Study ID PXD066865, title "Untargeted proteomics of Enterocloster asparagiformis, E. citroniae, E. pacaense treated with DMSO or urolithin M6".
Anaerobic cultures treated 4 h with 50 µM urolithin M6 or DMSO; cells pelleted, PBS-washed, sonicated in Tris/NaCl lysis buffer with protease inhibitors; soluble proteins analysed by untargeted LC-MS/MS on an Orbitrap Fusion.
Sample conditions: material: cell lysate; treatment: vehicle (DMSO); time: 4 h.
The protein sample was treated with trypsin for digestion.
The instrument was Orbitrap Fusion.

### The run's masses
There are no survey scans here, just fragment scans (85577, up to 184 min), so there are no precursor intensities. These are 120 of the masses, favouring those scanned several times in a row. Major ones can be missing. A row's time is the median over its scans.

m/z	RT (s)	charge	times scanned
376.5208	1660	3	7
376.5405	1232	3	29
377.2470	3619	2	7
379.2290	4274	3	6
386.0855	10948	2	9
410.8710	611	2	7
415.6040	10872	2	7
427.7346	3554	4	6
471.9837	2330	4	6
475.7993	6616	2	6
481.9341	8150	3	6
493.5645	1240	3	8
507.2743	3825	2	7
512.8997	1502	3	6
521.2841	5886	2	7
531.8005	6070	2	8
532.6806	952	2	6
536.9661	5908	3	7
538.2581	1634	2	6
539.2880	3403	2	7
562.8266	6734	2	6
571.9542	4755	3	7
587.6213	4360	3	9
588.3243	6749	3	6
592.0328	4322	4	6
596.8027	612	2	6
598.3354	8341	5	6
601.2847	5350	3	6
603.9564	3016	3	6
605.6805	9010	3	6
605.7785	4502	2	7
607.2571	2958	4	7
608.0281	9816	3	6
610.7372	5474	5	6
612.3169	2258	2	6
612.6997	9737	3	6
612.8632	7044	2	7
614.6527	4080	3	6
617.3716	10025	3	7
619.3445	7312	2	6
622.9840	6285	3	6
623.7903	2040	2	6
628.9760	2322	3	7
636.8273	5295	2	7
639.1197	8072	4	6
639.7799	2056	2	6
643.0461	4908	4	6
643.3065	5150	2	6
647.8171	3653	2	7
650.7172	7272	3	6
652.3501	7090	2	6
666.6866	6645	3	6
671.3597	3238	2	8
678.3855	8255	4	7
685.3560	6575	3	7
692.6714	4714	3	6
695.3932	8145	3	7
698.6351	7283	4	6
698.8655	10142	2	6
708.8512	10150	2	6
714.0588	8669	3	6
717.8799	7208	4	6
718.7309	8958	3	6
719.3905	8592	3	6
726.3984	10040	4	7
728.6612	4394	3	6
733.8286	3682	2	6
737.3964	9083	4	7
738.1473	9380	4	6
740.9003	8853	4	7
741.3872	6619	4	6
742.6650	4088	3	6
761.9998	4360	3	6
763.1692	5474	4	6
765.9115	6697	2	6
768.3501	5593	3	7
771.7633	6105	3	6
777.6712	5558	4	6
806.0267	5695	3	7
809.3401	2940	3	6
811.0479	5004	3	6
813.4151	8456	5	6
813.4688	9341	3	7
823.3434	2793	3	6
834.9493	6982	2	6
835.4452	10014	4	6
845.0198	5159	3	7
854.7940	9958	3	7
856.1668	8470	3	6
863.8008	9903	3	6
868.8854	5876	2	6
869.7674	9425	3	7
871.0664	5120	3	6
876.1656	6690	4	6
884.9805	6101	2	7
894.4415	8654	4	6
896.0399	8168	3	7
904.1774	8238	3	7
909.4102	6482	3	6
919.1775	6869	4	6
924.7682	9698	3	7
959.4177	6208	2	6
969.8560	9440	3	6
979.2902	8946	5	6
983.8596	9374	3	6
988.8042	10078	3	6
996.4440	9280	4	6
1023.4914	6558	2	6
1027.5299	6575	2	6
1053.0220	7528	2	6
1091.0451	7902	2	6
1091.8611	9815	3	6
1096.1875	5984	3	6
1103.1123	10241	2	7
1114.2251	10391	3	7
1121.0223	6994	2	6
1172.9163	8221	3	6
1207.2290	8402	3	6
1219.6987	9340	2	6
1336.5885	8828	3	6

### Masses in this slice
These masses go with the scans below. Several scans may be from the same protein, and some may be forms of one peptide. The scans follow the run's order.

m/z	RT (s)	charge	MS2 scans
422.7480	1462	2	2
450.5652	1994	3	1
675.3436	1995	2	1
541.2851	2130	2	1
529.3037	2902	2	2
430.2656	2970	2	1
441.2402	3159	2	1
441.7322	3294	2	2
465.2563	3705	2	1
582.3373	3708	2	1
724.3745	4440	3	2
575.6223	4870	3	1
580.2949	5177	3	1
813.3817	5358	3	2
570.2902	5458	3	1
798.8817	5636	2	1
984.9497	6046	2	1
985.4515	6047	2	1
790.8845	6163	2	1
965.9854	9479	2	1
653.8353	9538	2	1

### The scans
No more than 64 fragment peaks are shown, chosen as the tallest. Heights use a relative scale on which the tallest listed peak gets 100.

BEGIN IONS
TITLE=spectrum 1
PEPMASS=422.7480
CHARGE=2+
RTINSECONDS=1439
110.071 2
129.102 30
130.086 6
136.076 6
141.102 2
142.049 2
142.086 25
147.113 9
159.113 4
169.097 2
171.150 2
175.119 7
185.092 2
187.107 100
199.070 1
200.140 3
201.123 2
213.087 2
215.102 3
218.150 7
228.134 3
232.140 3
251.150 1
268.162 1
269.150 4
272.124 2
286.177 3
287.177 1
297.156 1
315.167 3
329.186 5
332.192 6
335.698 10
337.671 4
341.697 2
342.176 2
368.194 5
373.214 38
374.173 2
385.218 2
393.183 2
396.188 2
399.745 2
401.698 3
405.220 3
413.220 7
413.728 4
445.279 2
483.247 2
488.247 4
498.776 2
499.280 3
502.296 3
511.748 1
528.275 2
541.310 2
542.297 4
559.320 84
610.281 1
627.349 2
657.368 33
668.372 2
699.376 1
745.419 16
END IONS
Identified fragments: y1 +K 147.11, y2 +A 218.15, y3 +N 332.19, y4 +L 445.28, y5 +G 502.30, y6 +G 559.32, y7 +K[Carboxymethyl] 745.42, y7(2+) 373.21, b2 +VK[Carboxymethyl] 286.18, b6 627.35, y1-H2O 129.10, y1-NH3 130.09, y2-H2O 200.14, y2-NH3 201.12, y3-NH3 315.17, y6-NH3 542.30, b2-H2O 268.16, b2-NH3 269.15, int. GGL 228.13, int. GGLN 342.18
Call: VK[Carboxymethyl]GGLNAK
Probability correct: 75%
Competing matches: none found

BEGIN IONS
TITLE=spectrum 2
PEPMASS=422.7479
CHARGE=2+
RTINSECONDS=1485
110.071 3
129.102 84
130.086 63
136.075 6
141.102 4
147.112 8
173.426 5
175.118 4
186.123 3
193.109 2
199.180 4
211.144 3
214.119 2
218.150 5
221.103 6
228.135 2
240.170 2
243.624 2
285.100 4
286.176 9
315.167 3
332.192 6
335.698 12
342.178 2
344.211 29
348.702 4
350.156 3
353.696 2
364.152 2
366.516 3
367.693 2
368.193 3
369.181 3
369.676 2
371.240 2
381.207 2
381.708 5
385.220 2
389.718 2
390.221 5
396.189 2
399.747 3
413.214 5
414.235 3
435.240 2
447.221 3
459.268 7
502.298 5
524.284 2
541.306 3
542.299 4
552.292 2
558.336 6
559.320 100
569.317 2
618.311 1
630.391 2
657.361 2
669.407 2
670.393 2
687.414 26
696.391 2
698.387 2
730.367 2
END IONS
Identified fragments: no ion series assigned
Call: not identified

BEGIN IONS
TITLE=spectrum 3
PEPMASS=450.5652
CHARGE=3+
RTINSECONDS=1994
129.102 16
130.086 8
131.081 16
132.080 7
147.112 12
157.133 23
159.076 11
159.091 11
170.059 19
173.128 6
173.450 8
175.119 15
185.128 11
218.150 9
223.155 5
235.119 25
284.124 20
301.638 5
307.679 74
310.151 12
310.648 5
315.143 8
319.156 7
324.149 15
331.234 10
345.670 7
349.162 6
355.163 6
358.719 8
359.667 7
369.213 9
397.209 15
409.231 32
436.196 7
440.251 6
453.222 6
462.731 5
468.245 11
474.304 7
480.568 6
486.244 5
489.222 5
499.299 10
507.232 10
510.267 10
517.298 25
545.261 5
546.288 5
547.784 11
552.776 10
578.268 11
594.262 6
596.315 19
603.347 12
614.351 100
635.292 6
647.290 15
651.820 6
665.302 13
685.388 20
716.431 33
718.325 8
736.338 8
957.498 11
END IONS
Identified fragments: y1 +K 147.11, y2 +A 218.15, y3 +I 331.23, y5 +GE 517.30, y6 +P 614.35, y6(2+) 307.68, y7 +A 685.39, y10 +NSA 957.50, y11(2+) +H 547.78, y12(2+) +P 596.32, b2 +GT 159.08, b5 +PHN 507.23, b6 +S 594.26, b7 +A 665.30, b8 +A 736.34, y1-H2O 129.10, y1-NH3 130.09, b5-H2O 489.22, b7-H2O 647.29, b7-H2O(2+) 324.15, b8-H2O 718.33, b8-H2O(2+) 359.67, a2 131.08, int. IA-CO 157.13, int. IA 185.13, int. PH 235.12, int. PGE 284.12, int. PHN 349.16, int. APGE 355.16, int. PGEI 397.21, int. PHNS 436.20, int. PGEIA 468.25, int. PHNSAA 578.27
Call: GTPHNSAAPGEIAK
Probability correct: 99%
Competing matches: none found

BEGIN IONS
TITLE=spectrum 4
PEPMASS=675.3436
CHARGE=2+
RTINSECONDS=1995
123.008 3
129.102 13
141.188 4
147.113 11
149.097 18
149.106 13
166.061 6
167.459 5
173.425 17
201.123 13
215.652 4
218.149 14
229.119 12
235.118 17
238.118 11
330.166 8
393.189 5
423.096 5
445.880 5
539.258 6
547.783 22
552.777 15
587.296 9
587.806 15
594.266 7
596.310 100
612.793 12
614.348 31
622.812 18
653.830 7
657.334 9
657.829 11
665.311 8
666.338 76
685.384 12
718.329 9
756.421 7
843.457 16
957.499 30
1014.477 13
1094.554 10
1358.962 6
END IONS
Same neutral mass as scan 3, at another charge and at about the same time. The peaks in common include that scan's b7, y1, y2, y6, y7, y10, y11(2+) and y12(2+).
Identified fragments: y1 +K 147.11, y2 +A 218.15, y6 614.35, y7 +A 685.38, y8 +A 756.42, y9 +S 843.46, y10 +N 957.50, y11 +H 1094.55, y11(2+) 547.78, y12(2+) +P 596.31, b4 393.19, b6 +NS 594.27, b7 +A 665.31, y1-H2O 129.10, y2-NH3 201.12, y12-H2O(2+) 587.30, y12-NH3(2+) 587.81, b3-H2O 238.12, b8-H2O 718.33, parent-H2O(2+) 666.34, int. PH 235.12
Call: GTPHNSAAPGEIAK
Probability correct: 99%
Competing matches: none found

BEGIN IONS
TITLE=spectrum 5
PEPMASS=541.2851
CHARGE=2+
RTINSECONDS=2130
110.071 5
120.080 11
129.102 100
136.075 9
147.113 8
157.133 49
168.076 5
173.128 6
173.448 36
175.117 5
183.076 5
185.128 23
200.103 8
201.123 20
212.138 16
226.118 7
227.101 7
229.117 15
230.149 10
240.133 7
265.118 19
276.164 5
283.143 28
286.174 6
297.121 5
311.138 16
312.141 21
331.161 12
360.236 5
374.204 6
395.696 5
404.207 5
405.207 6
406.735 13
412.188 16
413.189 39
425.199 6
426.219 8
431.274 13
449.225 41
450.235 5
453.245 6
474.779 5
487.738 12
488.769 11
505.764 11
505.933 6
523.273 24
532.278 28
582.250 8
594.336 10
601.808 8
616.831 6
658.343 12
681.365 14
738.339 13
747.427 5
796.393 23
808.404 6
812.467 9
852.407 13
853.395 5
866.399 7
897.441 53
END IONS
Identified fragments: y1 +K 147.11, y3 +GR 360.24, y4 +A 431.27, y5 +Y 594.34, y6 +S 681.37, y7 +S[Formyl] 796.39, y8 +T 897.44, y8(2+) 449.23, y9(2+) +L 505.76, b2 +AL 185.13, b3 +T 286.17, y1-H2O 129.10, a2 157.13, parent-H2O(2+) 532.28, Y immonium 136.08
Call: ALTS[Formyl]SYAGRK
Probability correct: 90%
Competing matches: none found

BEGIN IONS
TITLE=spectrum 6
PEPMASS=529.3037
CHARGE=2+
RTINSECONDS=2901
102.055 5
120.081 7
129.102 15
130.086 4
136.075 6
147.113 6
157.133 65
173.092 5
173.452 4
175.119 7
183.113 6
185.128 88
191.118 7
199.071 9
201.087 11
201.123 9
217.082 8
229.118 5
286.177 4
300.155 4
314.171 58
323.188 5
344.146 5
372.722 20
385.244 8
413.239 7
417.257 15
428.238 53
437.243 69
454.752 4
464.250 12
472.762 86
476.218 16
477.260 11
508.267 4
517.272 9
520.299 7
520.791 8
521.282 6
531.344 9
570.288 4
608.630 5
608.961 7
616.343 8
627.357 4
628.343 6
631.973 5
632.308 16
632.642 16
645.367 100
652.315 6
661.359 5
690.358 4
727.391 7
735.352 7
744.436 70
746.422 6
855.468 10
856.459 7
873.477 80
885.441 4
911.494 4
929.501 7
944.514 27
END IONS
Identified fragments: y1 +K 147.11, y3 +NR 417.26, y5 +DL 645.37, y5(2+) 323.19, y6 +V 744.44, y6(2+) 372.72, y7 +E 873.48, y7(2+) 437.24, y8 +A 944.51, y8(2+) 472.76, b2 +LA 185.13, b3 +E 314.17, b4 +V 413.24, b8 911.49, y1-H2O 129.10, y1-NH3 130.09, y5-H2O 627.36, y5-NH3 628.34, y7-H2O 855.47, y7-NH3 856.46, y7-H2O(2+) 428.24, y8-NH3(2+) 464.25, a2 157.13, a3 286.18, a4 385.24, parent-H2O(2+) 520.30, parent-NH3(2+) 520.79, int. AE-CO 173.09, int. AE 201.09, int. EV-CO 201.12, int. EV 229.12, int. AEV 300.16, int. EVD 344.15, E immonium 102.06
Call: LAEVDLNRK
Probability correct: 99%
Competing matches: none found

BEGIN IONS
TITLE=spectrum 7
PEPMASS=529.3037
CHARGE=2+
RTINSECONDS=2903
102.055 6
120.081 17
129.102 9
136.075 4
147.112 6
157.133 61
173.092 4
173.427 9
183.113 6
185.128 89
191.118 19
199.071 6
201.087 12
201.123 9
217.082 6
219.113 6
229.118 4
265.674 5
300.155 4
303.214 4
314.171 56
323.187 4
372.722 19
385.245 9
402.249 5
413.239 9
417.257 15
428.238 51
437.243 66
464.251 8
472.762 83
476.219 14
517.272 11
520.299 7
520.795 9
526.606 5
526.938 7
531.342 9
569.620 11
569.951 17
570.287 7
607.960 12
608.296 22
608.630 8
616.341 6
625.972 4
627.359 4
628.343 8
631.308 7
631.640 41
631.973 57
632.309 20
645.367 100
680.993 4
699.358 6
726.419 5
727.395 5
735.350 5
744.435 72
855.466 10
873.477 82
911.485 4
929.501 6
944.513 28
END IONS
The same precursor as scan 6 and at about the same time. The peaks in common include scan 6's y5, y5(2+), y6, y6(2+), y7, y7(2+), y8 and y8(2+).
Identified fragments: y1 +K 147.11, y2 +R 303.21, y3 +N 417.26, y4(2+) +L 265.67, y5 +D 645.37, y5(2+) 323.19, y6 +V 744.44, y6(2+) 372.72, y7 +E 873.48, y7(2+) 437.24, y8 +A 944.51, y8(2+) 472.76, b2 +LA 185.13, b3 +E 314.17, b4 +V 413.24, y1-H2O 129.10, y5-H2O 627.36, y5-NH3 628.34, y6-H2O 726.42, y7-H2O 855.47, y7-H2O(2+) 428.24, y8-NH3(2+) 464.25, a2 157.13, a4 385.25, parent-H2O(2+) 520.30, parent-NH3(2+) 520.80, int. AE-CO 173.09, int. AE 201.09, int. EV-CO 201.12, int. EV 229.12, int. AEV 300.16, E immonium 102.06
Call: LAEVDLNRK
Probability correct: 99%
Competing matches: none found

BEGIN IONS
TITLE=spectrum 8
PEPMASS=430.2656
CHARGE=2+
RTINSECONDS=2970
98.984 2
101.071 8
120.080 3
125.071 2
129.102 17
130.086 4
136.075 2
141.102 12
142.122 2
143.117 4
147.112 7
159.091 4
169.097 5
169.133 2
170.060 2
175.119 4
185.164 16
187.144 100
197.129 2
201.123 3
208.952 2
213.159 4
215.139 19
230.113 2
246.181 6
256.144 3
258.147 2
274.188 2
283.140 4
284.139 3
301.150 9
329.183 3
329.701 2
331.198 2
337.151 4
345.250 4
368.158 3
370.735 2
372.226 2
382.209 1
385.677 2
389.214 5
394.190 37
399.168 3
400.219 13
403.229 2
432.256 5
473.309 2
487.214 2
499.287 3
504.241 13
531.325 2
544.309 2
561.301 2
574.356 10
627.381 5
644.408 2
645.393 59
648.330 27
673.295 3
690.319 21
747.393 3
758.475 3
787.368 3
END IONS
Identified fragments: y1 +K 147.11, y2 +V 246.18, y3 +V 345.25, y4 +Q 473.31, y5 +T 574.36, y6 +A 645.39, y7 +L 758.48, b2 +TL 215.14, y1-H2O 129.10, y1-NH3 130.09, y6-H2O 627.38, y7-H2O(2+) 370.74, b2-H2O 197.13, a2 187.14, int. TQ 230.11, int. ATQ-H2O 283.14, int. ATQ 301.15, int. TQV 329.18, int. ATQV 400.22, Q immonium 101.07
Call: TLATQVVK
Probability correct: 99%
Competing matches: none found

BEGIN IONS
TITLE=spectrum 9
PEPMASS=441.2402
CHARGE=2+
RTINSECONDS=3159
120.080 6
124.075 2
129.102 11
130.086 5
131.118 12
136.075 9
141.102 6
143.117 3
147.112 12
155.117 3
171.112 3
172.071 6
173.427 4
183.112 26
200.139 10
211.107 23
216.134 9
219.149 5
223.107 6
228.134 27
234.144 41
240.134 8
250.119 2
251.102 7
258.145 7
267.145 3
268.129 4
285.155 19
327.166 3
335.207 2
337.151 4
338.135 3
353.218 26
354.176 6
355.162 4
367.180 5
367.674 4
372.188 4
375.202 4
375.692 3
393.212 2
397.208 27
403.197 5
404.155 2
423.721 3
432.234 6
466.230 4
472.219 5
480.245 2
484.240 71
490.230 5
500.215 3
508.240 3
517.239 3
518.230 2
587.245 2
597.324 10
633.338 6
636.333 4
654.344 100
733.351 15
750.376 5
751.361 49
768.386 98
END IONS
Identified fragments: y1 +K 147.11, y2 +S 234.14, y3 +Y 397.21, y4 +S 484.24, y5 +L 597.32, y6 +G 654.34, y7 +N 768.39, b2 +IN 228.13, b3 +G 285.16, y1-H2O 129.10, y1-NH3 130.09, y2-H2O 216.13, y4-H2O 466.23, y6-H2O 636.33, y7-H2O 750.38, y7-NH3 751.36, y7-H2O(2+) 375.69, b2-NH3 211.11, b3-H2O 267.15, b3-NH3 268.13, a2 200.14, parent-H2O(2+) 432.23, int. GL-CO 143.12, int. GL 171.11, int. NG 172.07, int. SY-CO 223.11, int. GLS-H2O 240.13, int. SY 251.10, int. GLS 258.15, int. SYS 338.14, int. NGLS 372.19, Y immonium 136.08
Call: INGLSYSK
Probability correct: 99%
Competing matches: none found

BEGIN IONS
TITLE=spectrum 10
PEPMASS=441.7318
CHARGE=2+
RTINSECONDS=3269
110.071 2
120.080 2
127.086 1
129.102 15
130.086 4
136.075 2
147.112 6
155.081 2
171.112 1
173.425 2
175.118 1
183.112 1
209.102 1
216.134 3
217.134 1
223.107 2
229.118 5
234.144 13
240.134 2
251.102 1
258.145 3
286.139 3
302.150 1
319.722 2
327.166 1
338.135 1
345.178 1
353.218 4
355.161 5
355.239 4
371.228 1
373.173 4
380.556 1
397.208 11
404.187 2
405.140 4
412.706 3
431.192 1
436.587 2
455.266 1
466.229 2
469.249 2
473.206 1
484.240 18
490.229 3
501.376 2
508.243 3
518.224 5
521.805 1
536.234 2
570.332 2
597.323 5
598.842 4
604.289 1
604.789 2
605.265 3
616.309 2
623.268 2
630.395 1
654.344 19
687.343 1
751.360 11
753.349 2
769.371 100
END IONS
Compared with scan 9, this peptide measures about 0.98 Da heavier. The peaks in common include scan 9's y1, y2, y3, y4, y5 and y6. Shifted by that mass: scan 9's b2 to 229.12, b3 to 286.14, y7 to 769.37.
Identified fragments: y1 +K 147.11, y2 +S 234.14, y3 +Y 397.21, y4 +S 484.24, y5 +L 597.32, y6 +G 654.34, y7 +N[Deamidated] 769.37, b2 +IN[Deamidated] 229.12, b3 +G 286.14, y1-H2O 129.10, y1-NH3 130.09, y2-H2O 216.13, y4-H2O 466.23, y7-H2O 751.36, a3 258.15, int. GL 171.11, int. SY-CO 223.11, int. SY 251.10, int. SYS 338.14, int. N[Deamidated]GLS 373.17, Y immonium 136.08
Call: IN[Deamidated]GLSYSK
Probability correct: 99%
Competing matches: none found

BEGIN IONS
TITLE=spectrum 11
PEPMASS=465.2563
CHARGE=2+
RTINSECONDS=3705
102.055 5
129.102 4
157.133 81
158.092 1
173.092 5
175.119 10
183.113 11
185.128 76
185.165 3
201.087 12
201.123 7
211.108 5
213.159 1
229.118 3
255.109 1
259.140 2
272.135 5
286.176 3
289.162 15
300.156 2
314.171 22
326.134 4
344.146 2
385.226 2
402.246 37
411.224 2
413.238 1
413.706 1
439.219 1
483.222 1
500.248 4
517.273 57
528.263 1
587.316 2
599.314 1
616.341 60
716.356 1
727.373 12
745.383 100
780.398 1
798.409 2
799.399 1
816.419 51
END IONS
Compared with scan 6, the neutral mass is about 128.09 Da lighter. Shared peaks include scan 6's b2, b3 and b4. Shifted by that mass, divided by the ion's charge: that scan's y3 to 289.16 (y2 here), y5 to 517.27 (y4 here), y5(2+) to 259.14 (y4(2+) here), y6 to 616.34 (y5 here), y7 to 745.38 (y6 here).
Identified fragments: y1 +R 175.12, y2 +N 289.16, y3 +L 402.25, y4 +D 517.27, y4(2+) 259.14, y5 +V 616.34, y6 +E 745.38, y7 +A 816.42, b2 +LA 185.13, b3 +E 314.17, b4 +V 413.24, b5 +D 528.26, y1-NH3 158.09, y2-NH3 272.14, y4-NH3 500.25, y5-NH3 599.31, y6-H2O 727.37, y7-H2O 798.41, y7-NH3 799.40, a2 157.13, a3 286.18, int. AE-CO 173.09, int. AE 201.09, int. EV-CO 201.12, int. EV-H2O 211.11, int. EV 229.12, int. AEV 300.16, int. EVD-H2O 326.13, int. EVD 344.15, E immonium 102.06
Call: LAEVDLNR
Probability correct: 99%
Competing matches: none found

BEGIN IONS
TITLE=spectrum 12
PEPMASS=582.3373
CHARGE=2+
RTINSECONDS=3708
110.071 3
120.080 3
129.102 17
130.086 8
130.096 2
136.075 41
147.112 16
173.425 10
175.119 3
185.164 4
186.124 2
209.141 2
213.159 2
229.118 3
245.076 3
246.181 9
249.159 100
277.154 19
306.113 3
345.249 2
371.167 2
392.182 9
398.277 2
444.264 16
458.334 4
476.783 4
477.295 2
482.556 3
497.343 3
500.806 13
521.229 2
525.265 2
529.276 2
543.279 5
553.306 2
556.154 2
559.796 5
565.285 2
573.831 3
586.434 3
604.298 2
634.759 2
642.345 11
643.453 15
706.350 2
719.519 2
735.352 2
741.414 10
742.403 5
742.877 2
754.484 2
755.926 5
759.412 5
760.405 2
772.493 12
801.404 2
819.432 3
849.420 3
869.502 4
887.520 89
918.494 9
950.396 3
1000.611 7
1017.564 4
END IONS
Identified fragments: y1 +K 147.11, y2 +V 246.18, y3 +V 345.25, y4 +L 458.33, y5 +K 586.43, y6 +G 643.45, y7 +E 772.49, y8 +D 887.52, y8(2+) 444.26, y9 +I 1000.61, y9(2+) 500.81, b2 +YI 277.15, b3 +D 392.18, b4 +E 521.23, b7 +GKL 819.43, b8 +V 918.49, b9 +V 1017.56, y1-H2O 129.10, y1-NH3 130.09, y7-H2O 754.48, y8-H2O 869.50, a2 249.16, parent-NH3(2+) 573.83, int. LV-CO 185.16, int. GK 186.12, int. LV 213.16, int. ID 229.12, int. DE 245.08, int. GKLV 398.28, Y immonium 136.08
Call: YIDEGKLVVK
Probability correct: 99%
Competing matches: none found

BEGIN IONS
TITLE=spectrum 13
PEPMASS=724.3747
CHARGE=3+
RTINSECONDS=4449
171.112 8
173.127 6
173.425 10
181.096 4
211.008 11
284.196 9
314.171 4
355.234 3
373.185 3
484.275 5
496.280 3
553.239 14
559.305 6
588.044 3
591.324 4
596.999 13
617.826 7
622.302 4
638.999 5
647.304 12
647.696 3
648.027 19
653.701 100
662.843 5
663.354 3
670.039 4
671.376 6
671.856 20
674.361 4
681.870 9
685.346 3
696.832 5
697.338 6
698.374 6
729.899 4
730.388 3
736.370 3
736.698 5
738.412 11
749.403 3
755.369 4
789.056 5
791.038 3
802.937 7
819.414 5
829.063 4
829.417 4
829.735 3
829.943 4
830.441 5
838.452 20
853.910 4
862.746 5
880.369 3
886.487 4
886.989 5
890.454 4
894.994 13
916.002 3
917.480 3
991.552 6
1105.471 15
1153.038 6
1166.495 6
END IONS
Identified fragments: y17(2+) 886.49, y13-H2O(2+) 749.40, y17(2+) 13C 886.99
Call: TGPSGGAGALIGVAM[Oxidation]PTK[Carboxymethyl]DLQR
Probability correct: 30%
Competing matches: none found

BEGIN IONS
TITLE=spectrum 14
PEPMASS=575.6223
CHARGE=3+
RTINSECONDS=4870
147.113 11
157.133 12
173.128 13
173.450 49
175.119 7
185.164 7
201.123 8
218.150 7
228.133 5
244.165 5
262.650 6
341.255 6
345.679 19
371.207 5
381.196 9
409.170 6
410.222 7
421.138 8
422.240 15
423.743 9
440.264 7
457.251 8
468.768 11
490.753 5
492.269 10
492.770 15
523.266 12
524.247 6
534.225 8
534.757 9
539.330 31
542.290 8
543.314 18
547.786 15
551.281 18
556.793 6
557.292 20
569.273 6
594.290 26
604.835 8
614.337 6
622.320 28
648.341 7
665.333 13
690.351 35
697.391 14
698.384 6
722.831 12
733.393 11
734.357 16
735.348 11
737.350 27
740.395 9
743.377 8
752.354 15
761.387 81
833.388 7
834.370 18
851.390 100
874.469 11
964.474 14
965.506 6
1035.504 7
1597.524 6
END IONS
Identified fragments: y1 +K 147.11, y2 +A 218.15, y4 +GF 422.24, y5 +E 551.28, y6 +A 622.32, y7 +D 737.35, y8 +N 851.39, y9 +I 964.47, y10 +A 1035.50, b3 +KVL 341.26, b5 +SD 543.31, b6 +M[Oxidation] 690.35, b6(2+) 345.68, b7 +A 761.39, b7(2+) 381.20, b8 +I 874.47, y2-NH3 201.12, y8-NH3 834.37, b7-CH4SO 697.39, b7-H2O 743.38, a7 733.39, int. IN 228.13, int. SDM[Oxidation]A 421.14
Call: KVLSDM[Oxidation]AINDAEGFAK
Probability correct: 99%
Competing matches: none found

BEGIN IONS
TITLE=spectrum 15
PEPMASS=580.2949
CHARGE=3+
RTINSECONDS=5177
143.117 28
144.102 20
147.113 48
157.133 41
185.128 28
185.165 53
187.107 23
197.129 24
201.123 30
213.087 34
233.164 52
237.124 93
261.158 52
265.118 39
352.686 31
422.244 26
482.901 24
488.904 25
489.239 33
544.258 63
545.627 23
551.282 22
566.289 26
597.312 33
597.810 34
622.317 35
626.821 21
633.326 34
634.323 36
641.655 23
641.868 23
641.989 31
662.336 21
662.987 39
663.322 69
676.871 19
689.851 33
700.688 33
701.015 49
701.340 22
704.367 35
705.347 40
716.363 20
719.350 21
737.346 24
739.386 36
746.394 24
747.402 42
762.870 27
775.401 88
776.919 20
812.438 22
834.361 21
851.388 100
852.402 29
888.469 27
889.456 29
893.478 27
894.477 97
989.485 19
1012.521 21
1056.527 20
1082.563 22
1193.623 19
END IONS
Identified fragments: y1 +K 147.11, y4 +GFA 422.24, y5 +E 551.28, y6 +A 622.32, y7 +D 737.35, y8 +N 851.39, b6 704.37, b6(2+) 352.69, b7 +A 775.40, y2-NH3 201.12, y8-NH3 834.36, a7 747.40
Call: KILSDM[Oxidation]AINDAEGFAK
Probability correct: 98%
Competing matches: none found

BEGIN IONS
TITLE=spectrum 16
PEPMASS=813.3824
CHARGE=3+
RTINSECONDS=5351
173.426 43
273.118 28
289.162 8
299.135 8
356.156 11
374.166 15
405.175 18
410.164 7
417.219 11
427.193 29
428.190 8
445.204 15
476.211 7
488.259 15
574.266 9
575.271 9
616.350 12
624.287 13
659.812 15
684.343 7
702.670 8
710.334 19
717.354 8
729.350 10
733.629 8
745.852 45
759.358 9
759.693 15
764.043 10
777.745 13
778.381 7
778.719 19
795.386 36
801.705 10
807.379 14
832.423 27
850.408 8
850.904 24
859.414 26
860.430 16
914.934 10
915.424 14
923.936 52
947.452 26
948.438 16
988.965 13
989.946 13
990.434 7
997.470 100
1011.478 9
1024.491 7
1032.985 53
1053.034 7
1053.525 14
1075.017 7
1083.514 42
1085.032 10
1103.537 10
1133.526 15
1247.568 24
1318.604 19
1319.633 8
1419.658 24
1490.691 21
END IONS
Identified fragments: y2 +NR 289.16, y3 +Q 417.22, y4 +A 488.26, y5 +K 616.35, y7 +SE 832.42, y8 +D 947.45, y9 +W 1133.53, y10 +N 1247.57, y10(2+) 624.29, y11 +A 1318.60, y11(2+) 659.81, y12 +T 1419.66, y12(2+) 710.33, y13 +A 1490.69, y13(2+) 745.85, y14(2+) +V 795.39, y15(2+) +Q 859.41, y16(2+) +E 923.94, y17(2+) +F 997.47, y18(2+) +A 1032.99, y19(2+) +T 1083.51, b3 +SGQ 273.12, b4 +T 374.17, b5 +A 445.20, b9 948.44, y15-H2O(2+) 850.41, y15-NH3(2+) 850.90, y16-H2O(2+) 914.93, y16-NH3(2+) 915.42, y17-NH3(2+) 988.97, b4-H2O 356.16, b5-H2O 427.19, b6-H2O 574.27, parent-H2O(3+) 807.38, int. FEQ 405.18, int. AFEQ 476.21
Call: SGQTAFEQVATANWDSEKAQNR
Probability correct: 99%
Competing matches: none found

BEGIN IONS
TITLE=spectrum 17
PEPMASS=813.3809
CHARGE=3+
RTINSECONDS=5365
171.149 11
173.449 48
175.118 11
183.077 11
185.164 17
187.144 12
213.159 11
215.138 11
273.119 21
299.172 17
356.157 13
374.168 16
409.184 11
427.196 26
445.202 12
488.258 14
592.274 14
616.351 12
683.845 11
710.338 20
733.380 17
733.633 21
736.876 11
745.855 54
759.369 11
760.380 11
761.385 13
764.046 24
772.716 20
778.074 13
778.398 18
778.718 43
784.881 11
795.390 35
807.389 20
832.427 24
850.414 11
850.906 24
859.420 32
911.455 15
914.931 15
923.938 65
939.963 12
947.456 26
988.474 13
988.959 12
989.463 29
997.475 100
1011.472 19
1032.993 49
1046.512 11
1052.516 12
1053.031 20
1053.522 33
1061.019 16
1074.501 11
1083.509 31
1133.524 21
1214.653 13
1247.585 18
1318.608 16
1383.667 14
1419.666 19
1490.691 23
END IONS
The same precursor as scan 16 and at about the same time. Shared peaks include that scan's y13, y13(2+), y14(2+), y15(2+), y16(2+), y17(2+), y18(2+) and y19(2+).
Identified fragments: y1 +R 175.12, y4 +AQN 488.26, y5 +K 616.35, y7 +SE 832.43, y8 +D 947.46, y9 +W 1133.52, y10 +N 1247.59, y11 +A 1318.61, y12 +T 1419.67, y12(2+) 710.34, y13 +A 1490.69, y13(2+) 745.86, y14(2+) +V 795.39, y15(2+) +Q 859.42, y16(2+) +E 923.94, y17(2+) +F 997.48, y18(2+) +A 1032.99, y19(2+) +T 1083.51, b3 +SGQ 273.12, b4 +T 374.17, b5 +A 445.20, b6 +F 592.27, b19(2+) 1011.47, y15-H2O(2+) 850.41, y15-NH3(2+) 850.91, y16-H2O(2+) 914.93, y17-H2O(2+) 988.47, y17-NH3(2+) 988.96, y19-H2O(2+) 1074.50, b4-H2O 356.16, b5-H2O 427.20, parent-H2O(3+) 807.39, int. QVA 299.17
Call: SGQTAFEQVATANWDSEKAQNR
Probability correct: 99%
Competing matches: none found

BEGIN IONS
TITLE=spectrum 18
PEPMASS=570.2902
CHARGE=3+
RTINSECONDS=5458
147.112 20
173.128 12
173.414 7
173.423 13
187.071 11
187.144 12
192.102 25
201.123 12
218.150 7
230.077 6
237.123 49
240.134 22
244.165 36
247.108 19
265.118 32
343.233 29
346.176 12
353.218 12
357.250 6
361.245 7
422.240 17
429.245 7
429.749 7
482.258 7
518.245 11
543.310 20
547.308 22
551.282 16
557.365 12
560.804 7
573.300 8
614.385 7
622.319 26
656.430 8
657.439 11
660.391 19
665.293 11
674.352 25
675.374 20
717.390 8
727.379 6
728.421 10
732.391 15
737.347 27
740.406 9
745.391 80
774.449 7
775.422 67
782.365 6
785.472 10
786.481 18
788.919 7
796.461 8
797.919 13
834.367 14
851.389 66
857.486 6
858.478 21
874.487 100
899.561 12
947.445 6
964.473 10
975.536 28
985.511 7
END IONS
Against scan 14, this peptide measures about 16.00 Da lighter. Shared peaks include scan 14's y1, y2, y4, y5, y6, y7, y8 and y9. Moved by the same mass: scan 14's b6 to 674.35, b7 to 745.39, b8 to 858.48.
Identified fragments: y1 +K 147.11, y2 +A 218.15, y4 +GF 422.24, y5 +E 551.28, y6 +A 622.32, y7 +D 737.35, y8 +N 851.39, y9 +I 964.47, b5 543.31, b6 +M 674.35, b7 +A 745.39, b8 +I 858.48, y2-NH3 201.12, y8-NH3 834.37, y9-NH3 947.45, y15-NH3(2+) 782.37, b7-H2O 727.38
Call: KVLSDMAINDAEGFAK
Probability correct: 99%
Competing matches: none found

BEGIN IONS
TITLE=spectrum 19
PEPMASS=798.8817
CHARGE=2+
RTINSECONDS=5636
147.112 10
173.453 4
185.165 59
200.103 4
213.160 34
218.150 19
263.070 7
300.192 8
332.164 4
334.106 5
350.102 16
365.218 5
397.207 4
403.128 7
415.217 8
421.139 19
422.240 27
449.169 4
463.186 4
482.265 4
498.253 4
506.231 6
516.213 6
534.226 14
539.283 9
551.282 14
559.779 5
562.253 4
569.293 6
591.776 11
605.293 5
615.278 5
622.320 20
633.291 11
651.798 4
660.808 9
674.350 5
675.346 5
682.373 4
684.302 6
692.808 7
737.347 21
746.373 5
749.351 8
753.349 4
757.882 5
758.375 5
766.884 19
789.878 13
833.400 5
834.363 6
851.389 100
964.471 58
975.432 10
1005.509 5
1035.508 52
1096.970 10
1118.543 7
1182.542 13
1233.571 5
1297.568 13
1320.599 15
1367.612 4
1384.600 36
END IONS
Against scan 14, the neutral mass is about 128.10 Da lighter. Shared peaks include that scan's y2, y4, y5, y6, y7, y8, y9 and y10. Moved by the same mass: that scan's b3 to 213.16 (b2 here), b5 to 415.22 (b4 here), b6 to 562.25 (b5 here), b7 to 633.29 (b6 here), b8 to 746.37 (b7 here).
Identified fragments: y1 +K 147.11, y2 +A 218.15, y3 +F 365.22, y4 +G 422.24, y5 +E 551.28, y6 +A 622.32, y7 +D 737.35, y8 +N 851.39, y9 +I 964.47, y10 +A 1035.51, y11 +M[Oxidation] 1182.54, y11(2+) 591.78, y12 +D 1297.57, y13 +S 1384.60, y13(2+) 692.81, y14(2+) +L 749.35, b2 +VL 213.16, b3 +S 300.19, b4 +D 415.22, b5 +M[Oxidation] 562.25, b6 +A 633.29, b7 +I 746.37, y6-NH3 605.29, y8-NH3 834.36, y11-CH4SO 1118.54, y11-CH4SO(2+) 559.78, y12-CH4SO 1233.57, y13-CH4SO 1320.60, y13-CH4SO(2+) 660.81, b4-H2O 397.21, b5-CH4SO 498.25, b6-CH4SO 569.29, b6-H2O 615.28, b7-CH4SO 682.37, a2 185.17, parent-CH4SO(2+) 766.88, parent-H2O(2+) 789.88, int. DM[Oxidation] 263.07, int. M[Oxidation]AI 332.16, int. DM[Oxidation]A 334.11, int. SDM[Oxidation] 350.10, int. SDM[Oxidation]A 421.14, int. LSDM[Oxidation] 463.19
Call: VLSDM[Oxidation]AINDAEGFAK
Probability correct: 99%
Competing matches: none found

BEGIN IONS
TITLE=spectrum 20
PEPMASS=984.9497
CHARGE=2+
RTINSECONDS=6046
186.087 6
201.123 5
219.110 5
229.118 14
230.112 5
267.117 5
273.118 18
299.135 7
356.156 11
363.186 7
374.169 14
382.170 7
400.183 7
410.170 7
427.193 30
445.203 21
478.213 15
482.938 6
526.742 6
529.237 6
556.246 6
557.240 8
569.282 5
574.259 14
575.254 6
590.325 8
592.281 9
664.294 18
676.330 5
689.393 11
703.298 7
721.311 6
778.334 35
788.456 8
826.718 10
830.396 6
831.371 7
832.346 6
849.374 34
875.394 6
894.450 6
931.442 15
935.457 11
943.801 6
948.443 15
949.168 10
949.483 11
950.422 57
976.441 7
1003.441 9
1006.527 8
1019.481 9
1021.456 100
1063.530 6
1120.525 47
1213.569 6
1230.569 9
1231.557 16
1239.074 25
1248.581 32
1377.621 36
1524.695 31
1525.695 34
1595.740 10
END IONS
Against scan 17, this peptide measures about 469.24 Da lighter. Recurring here: that scan's b3, b4 and b5. Moved by the same mass: scan 17's y7 to 363.19 (y3 here), y8 to 478.21 (y4 here), y9 to 664.29 (y5 here), y10 to 778.33 (y6 here), y12 to 950.42 (y8 here).
Identified fragments: y3 +SEK 363.19, y4 +D 478.21, y5 +W 664.29, y6 +N 778.33, y8 +TA 950.42, y9 +A 1021.46, y11 +QV 1248.58, y12 +E 1377.62, y13 +F 1524.70, y14 +A 1595.74, b3 +SGQ 273.12, b4 +T 374.17, b5 +A 445.20, b7 +FE 721.31, b8 +Q 849.37, b9 +V 948.44, b10 +A 1019.48, b11 +T 1120.53, y9-H2O 1003.44, y11-H2O 1230.57, y11-NH3 1231.56, b4-H2O 356.16, b5-H2O 427.19, b6-H2O 574.26, b6-NH3 575.25, b7-H2O 703.30, b8-H2O 831.37, b8-NH3 832.35, parent-NH3(2+) 976.44, int. GQ 186.09, int. QT 230.11, y13 13C 1525.70
Call: SGQTAFEQVATANWDSEK
Probability correct: 99%
Competing matches: none found

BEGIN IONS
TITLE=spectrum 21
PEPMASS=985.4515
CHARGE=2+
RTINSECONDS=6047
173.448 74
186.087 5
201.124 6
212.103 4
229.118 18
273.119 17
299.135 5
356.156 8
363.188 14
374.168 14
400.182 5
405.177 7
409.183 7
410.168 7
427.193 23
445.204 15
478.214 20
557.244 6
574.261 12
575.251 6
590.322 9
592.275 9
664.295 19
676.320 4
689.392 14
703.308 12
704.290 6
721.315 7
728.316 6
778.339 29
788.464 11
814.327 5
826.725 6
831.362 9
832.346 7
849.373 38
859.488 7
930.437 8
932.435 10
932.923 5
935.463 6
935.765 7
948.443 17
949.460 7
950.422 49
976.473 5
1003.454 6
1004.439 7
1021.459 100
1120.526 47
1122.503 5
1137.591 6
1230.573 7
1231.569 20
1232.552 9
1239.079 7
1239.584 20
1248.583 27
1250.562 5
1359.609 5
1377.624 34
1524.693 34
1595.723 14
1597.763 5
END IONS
Identified fragments: y3 +SEK 363.19, y4 +D 478.21, y5 +W 664.30, y6 +N 778.34, y8 +TA 950.42, y9 +A 1021.46, y11 +QV 1248.58, y12 +E 1377.62, y13 +F 1524.69, y14 +A 1595.72, b3 +SGQ 273.12, b4 +T 374.17, b5 +A 445.20, b6 +F 592.28, b7 +E 721.32, b8 +Q 849.37, b9 +V 948.44, b11 +AT 1120.53, y9-H2O 1003.45, y9-NH3 1004.44, y11-H2O 1230.57, y11-NH3 1231.57, y12-H2O 1359.61, y17-H2O(2+) 932.44, y17-NH3(2+) 932.92, b4-H2O 356.16, b5-H2O 427.19, b6-H2O 574.26, b6-NH3 575.25, b7-H2O 703.31, b7-NH3 704.29, b8-H2O 831.36, b8-NH3 832.35, b9-H2O 930.44, int. GQ 186.09, int. FEQ 405.18
Call: SGQTAFEQVATANWDSEK selected as M+1
Probability correct: 99%
Competing matches: none found

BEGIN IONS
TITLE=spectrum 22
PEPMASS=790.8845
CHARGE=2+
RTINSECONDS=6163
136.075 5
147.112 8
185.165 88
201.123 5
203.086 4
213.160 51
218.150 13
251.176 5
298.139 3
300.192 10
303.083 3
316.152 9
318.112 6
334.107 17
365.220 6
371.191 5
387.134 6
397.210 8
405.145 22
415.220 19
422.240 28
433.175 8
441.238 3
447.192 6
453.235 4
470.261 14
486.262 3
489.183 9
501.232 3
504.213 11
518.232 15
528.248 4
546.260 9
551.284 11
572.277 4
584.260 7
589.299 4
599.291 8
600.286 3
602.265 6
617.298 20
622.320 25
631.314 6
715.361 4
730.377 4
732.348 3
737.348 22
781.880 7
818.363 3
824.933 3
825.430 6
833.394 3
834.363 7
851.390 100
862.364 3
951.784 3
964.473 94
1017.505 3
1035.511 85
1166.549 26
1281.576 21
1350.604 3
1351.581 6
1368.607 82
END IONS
Against scan 19, the neutral mass is about 15.99 Da lighter. Recurring here: that scan's y3, y4, y5, y6, y7, y8, y9 and y10. Moved by the same mass: that scan's b5 to 546.26, b6 to 617.30, b7 to 730.38, y11 to 1166.55, y12 to 1281.58.
Identified fragments: y1 +K 147.11, y2 +A 218.15, y3 +F 365.22, y4 +G 422.24, y5 +E 551.28, y6 +A 622.32, y7 +D 737.35, y8 +N 851.39, y9 +I 964.47, y10 +A 1035.51, y11 +M 1166.55, y12 +D 1281.58, y13 +S 1368.61, b2 +VL 213.16, b3 +S 300.19, b4 +D 415.22, b5 +M 546.26, b6 +A 617.30, b7 +I 730.38, y2-NH3 201.12, y8-NH3 834.36, y10-H2O 1017.51, y13-H2O 1350.60, y13-NH3 1351.58, y14-H2O(2+) 732.35, b4-H2O 397.21, b5-H2O 528.25, b6-H2O 599.29, a2 185.17, a6 589.30, parent-H2O(2+) 781.88, int. MA 203.09, int. LSD-H2O 298.14, int. LSD 316.15, int. DMA 318.11, int. SDM 334.11, int. SDMA 405.15, int. LSDM 447.19
Call: VLSDMAINDAEGFAK
Probability correct: 99%
Competing matches: none found

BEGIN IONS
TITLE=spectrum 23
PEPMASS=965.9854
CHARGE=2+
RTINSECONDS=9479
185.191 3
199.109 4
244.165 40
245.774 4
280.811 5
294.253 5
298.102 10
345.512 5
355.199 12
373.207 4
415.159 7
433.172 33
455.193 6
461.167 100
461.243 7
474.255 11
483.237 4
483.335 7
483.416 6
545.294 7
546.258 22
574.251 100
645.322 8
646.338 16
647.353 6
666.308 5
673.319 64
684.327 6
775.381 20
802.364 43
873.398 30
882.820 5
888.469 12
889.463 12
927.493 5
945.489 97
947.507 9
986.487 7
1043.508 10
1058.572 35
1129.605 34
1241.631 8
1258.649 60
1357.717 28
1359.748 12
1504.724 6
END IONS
Identified fragments: y2 +PK 244.17, y3 +E 373.21, y4 +T 474.26, y5 +A 545.29, y6 +T 646.34, y7 +E 775.38, y8 +L 888.47, y9 +G 945.49, y10 +L 1058.57, y11 +A 1129.61, y12 +E 1258.65, y13 +V 1357.72, b3 +[Gln->pyro-Glu]-QGE 298.10, b4 +Y 461.17, b5 +L 574.25, b6 +V 673.32, b7 +E 802.36, b8 +A 873.40, b9 +L 986.49, b10 +G 1043.51, y3-H2O 355.20, y12-NH3 1241.63, a4 433.17, a5 546.26, a6 645.32
Call: [Gln->pyro-Glu]-QGEYLVEALGLETATEPK
Probability correct: 99%
Competing matches: none found

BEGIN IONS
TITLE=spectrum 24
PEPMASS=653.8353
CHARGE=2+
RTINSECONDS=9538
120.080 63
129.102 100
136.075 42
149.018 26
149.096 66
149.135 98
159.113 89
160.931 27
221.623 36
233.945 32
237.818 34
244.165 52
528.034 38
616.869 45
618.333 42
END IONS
Identified fragments: y2 +PK 244.17, y1-H2O 129.10
Call: KM[Oxidation]SVWGIMNPK
Probability correct: 30%
Competing matches: KMSVWGIM[Oxidation]NPK (confidence 25%)

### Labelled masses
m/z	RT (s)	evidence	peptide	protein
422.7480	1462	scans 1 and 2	VK[Carboxymethyl]GGLNAK (uncertain)	rplT, if the peptide is right
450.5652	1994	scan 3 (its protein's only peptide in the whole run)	GTPHNSAAPGEIAK	deoD (rests on one peptide)
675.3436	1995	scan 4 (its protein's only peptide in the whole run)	GTPHNSAAPGEIAK	deoD (rests on one peptide)
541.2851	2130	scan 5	ALTS[Formyl]SYAGRK	rplT
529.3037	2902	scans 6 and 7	LAEVDLNRK	rplT
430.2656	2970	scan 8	TLATQVVK	Multiple sugar transport system substrate-binding protein (A0A3E2VJH1)
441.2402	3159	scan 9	INGLSYSK	rplT
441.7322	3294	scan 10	IN[Deamidated]GLSYSK	rplT
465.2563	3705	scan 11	LAEVDLNR	rplT
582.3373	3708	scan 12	YIDEGKLVVK	Multiple sugar transport system substrate-binding protein (A0A3E2VJH1)
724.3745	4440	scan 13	TGPSGGAGALIGVAM[Oxidation]PTK[Carboxymethyl]DLQR (only a guess)	Multiple sugar transport system substrate-binding protein (A0A3E2VJH1), if the peptide is right
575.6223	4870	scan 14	KVLSDM[Oxidation]AINDAEGFAK	rplT
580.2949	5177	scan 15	KILSDM[Oxidation]AINDAEGFAK	a variant or close relative of rplT
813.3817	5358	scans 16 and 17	SGQTAFEQVATANWDSEKAQNR	Multiple sugar transport system substrate-binding protein (A0A3E2VJH1)
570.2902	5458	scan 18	KVLSDMAINDAEGFAK	rplT
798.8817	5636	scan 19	VLSDM[Oxidation]AINDAEGFAK	rplT
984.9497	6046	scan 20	SGQTAFEQVATANWDSEK	Multiple sugar transport system substrate-binding protein (A0A3E2VJH1)
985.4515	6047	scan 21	SGQTAFEQVATANWDSEK selected as M+1	Multiple sugar transport system substrate-binding protein (A0A3E2VJH1)
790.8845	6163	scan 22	VLSDMAINDAEGFAK	rplT
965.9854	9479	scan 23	[Gln->pyro-Glu]-QGEYLVEALGLETATEPK	Multiple sugar transport system substrate-binding protein (A0A3E2VJH1)
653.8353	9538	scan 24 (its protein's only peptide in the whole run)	KM[Oxidation]SVWGIMNPK (only a guess)	Sugar ABC transporter ATP-binding protein (A0ABV1D180), if the peptide is right (rests on one peptide)

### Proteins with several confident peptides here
- Scans 5, 6, 7, 9, 10, 11, 14, 15, 18, 19 and 22: 7 peptides of Large ribosomal subunit protein bL20 (rplT, A0A3E2V754, Enterocloster citroniae) or of its close relatives. Scan 1 may belong here too.
- Scans 8, 12, 16, 17, 20, 21 and 23: 5 peptides of Multiple sugar transport system substrate-binding protein (ABID13_003256, A0A3E2VJH1, Enterocloster citroniae). These scans cover residues 187-204, 232-263 and 335-342 of its 399 residues. Scan 13 may belong here too.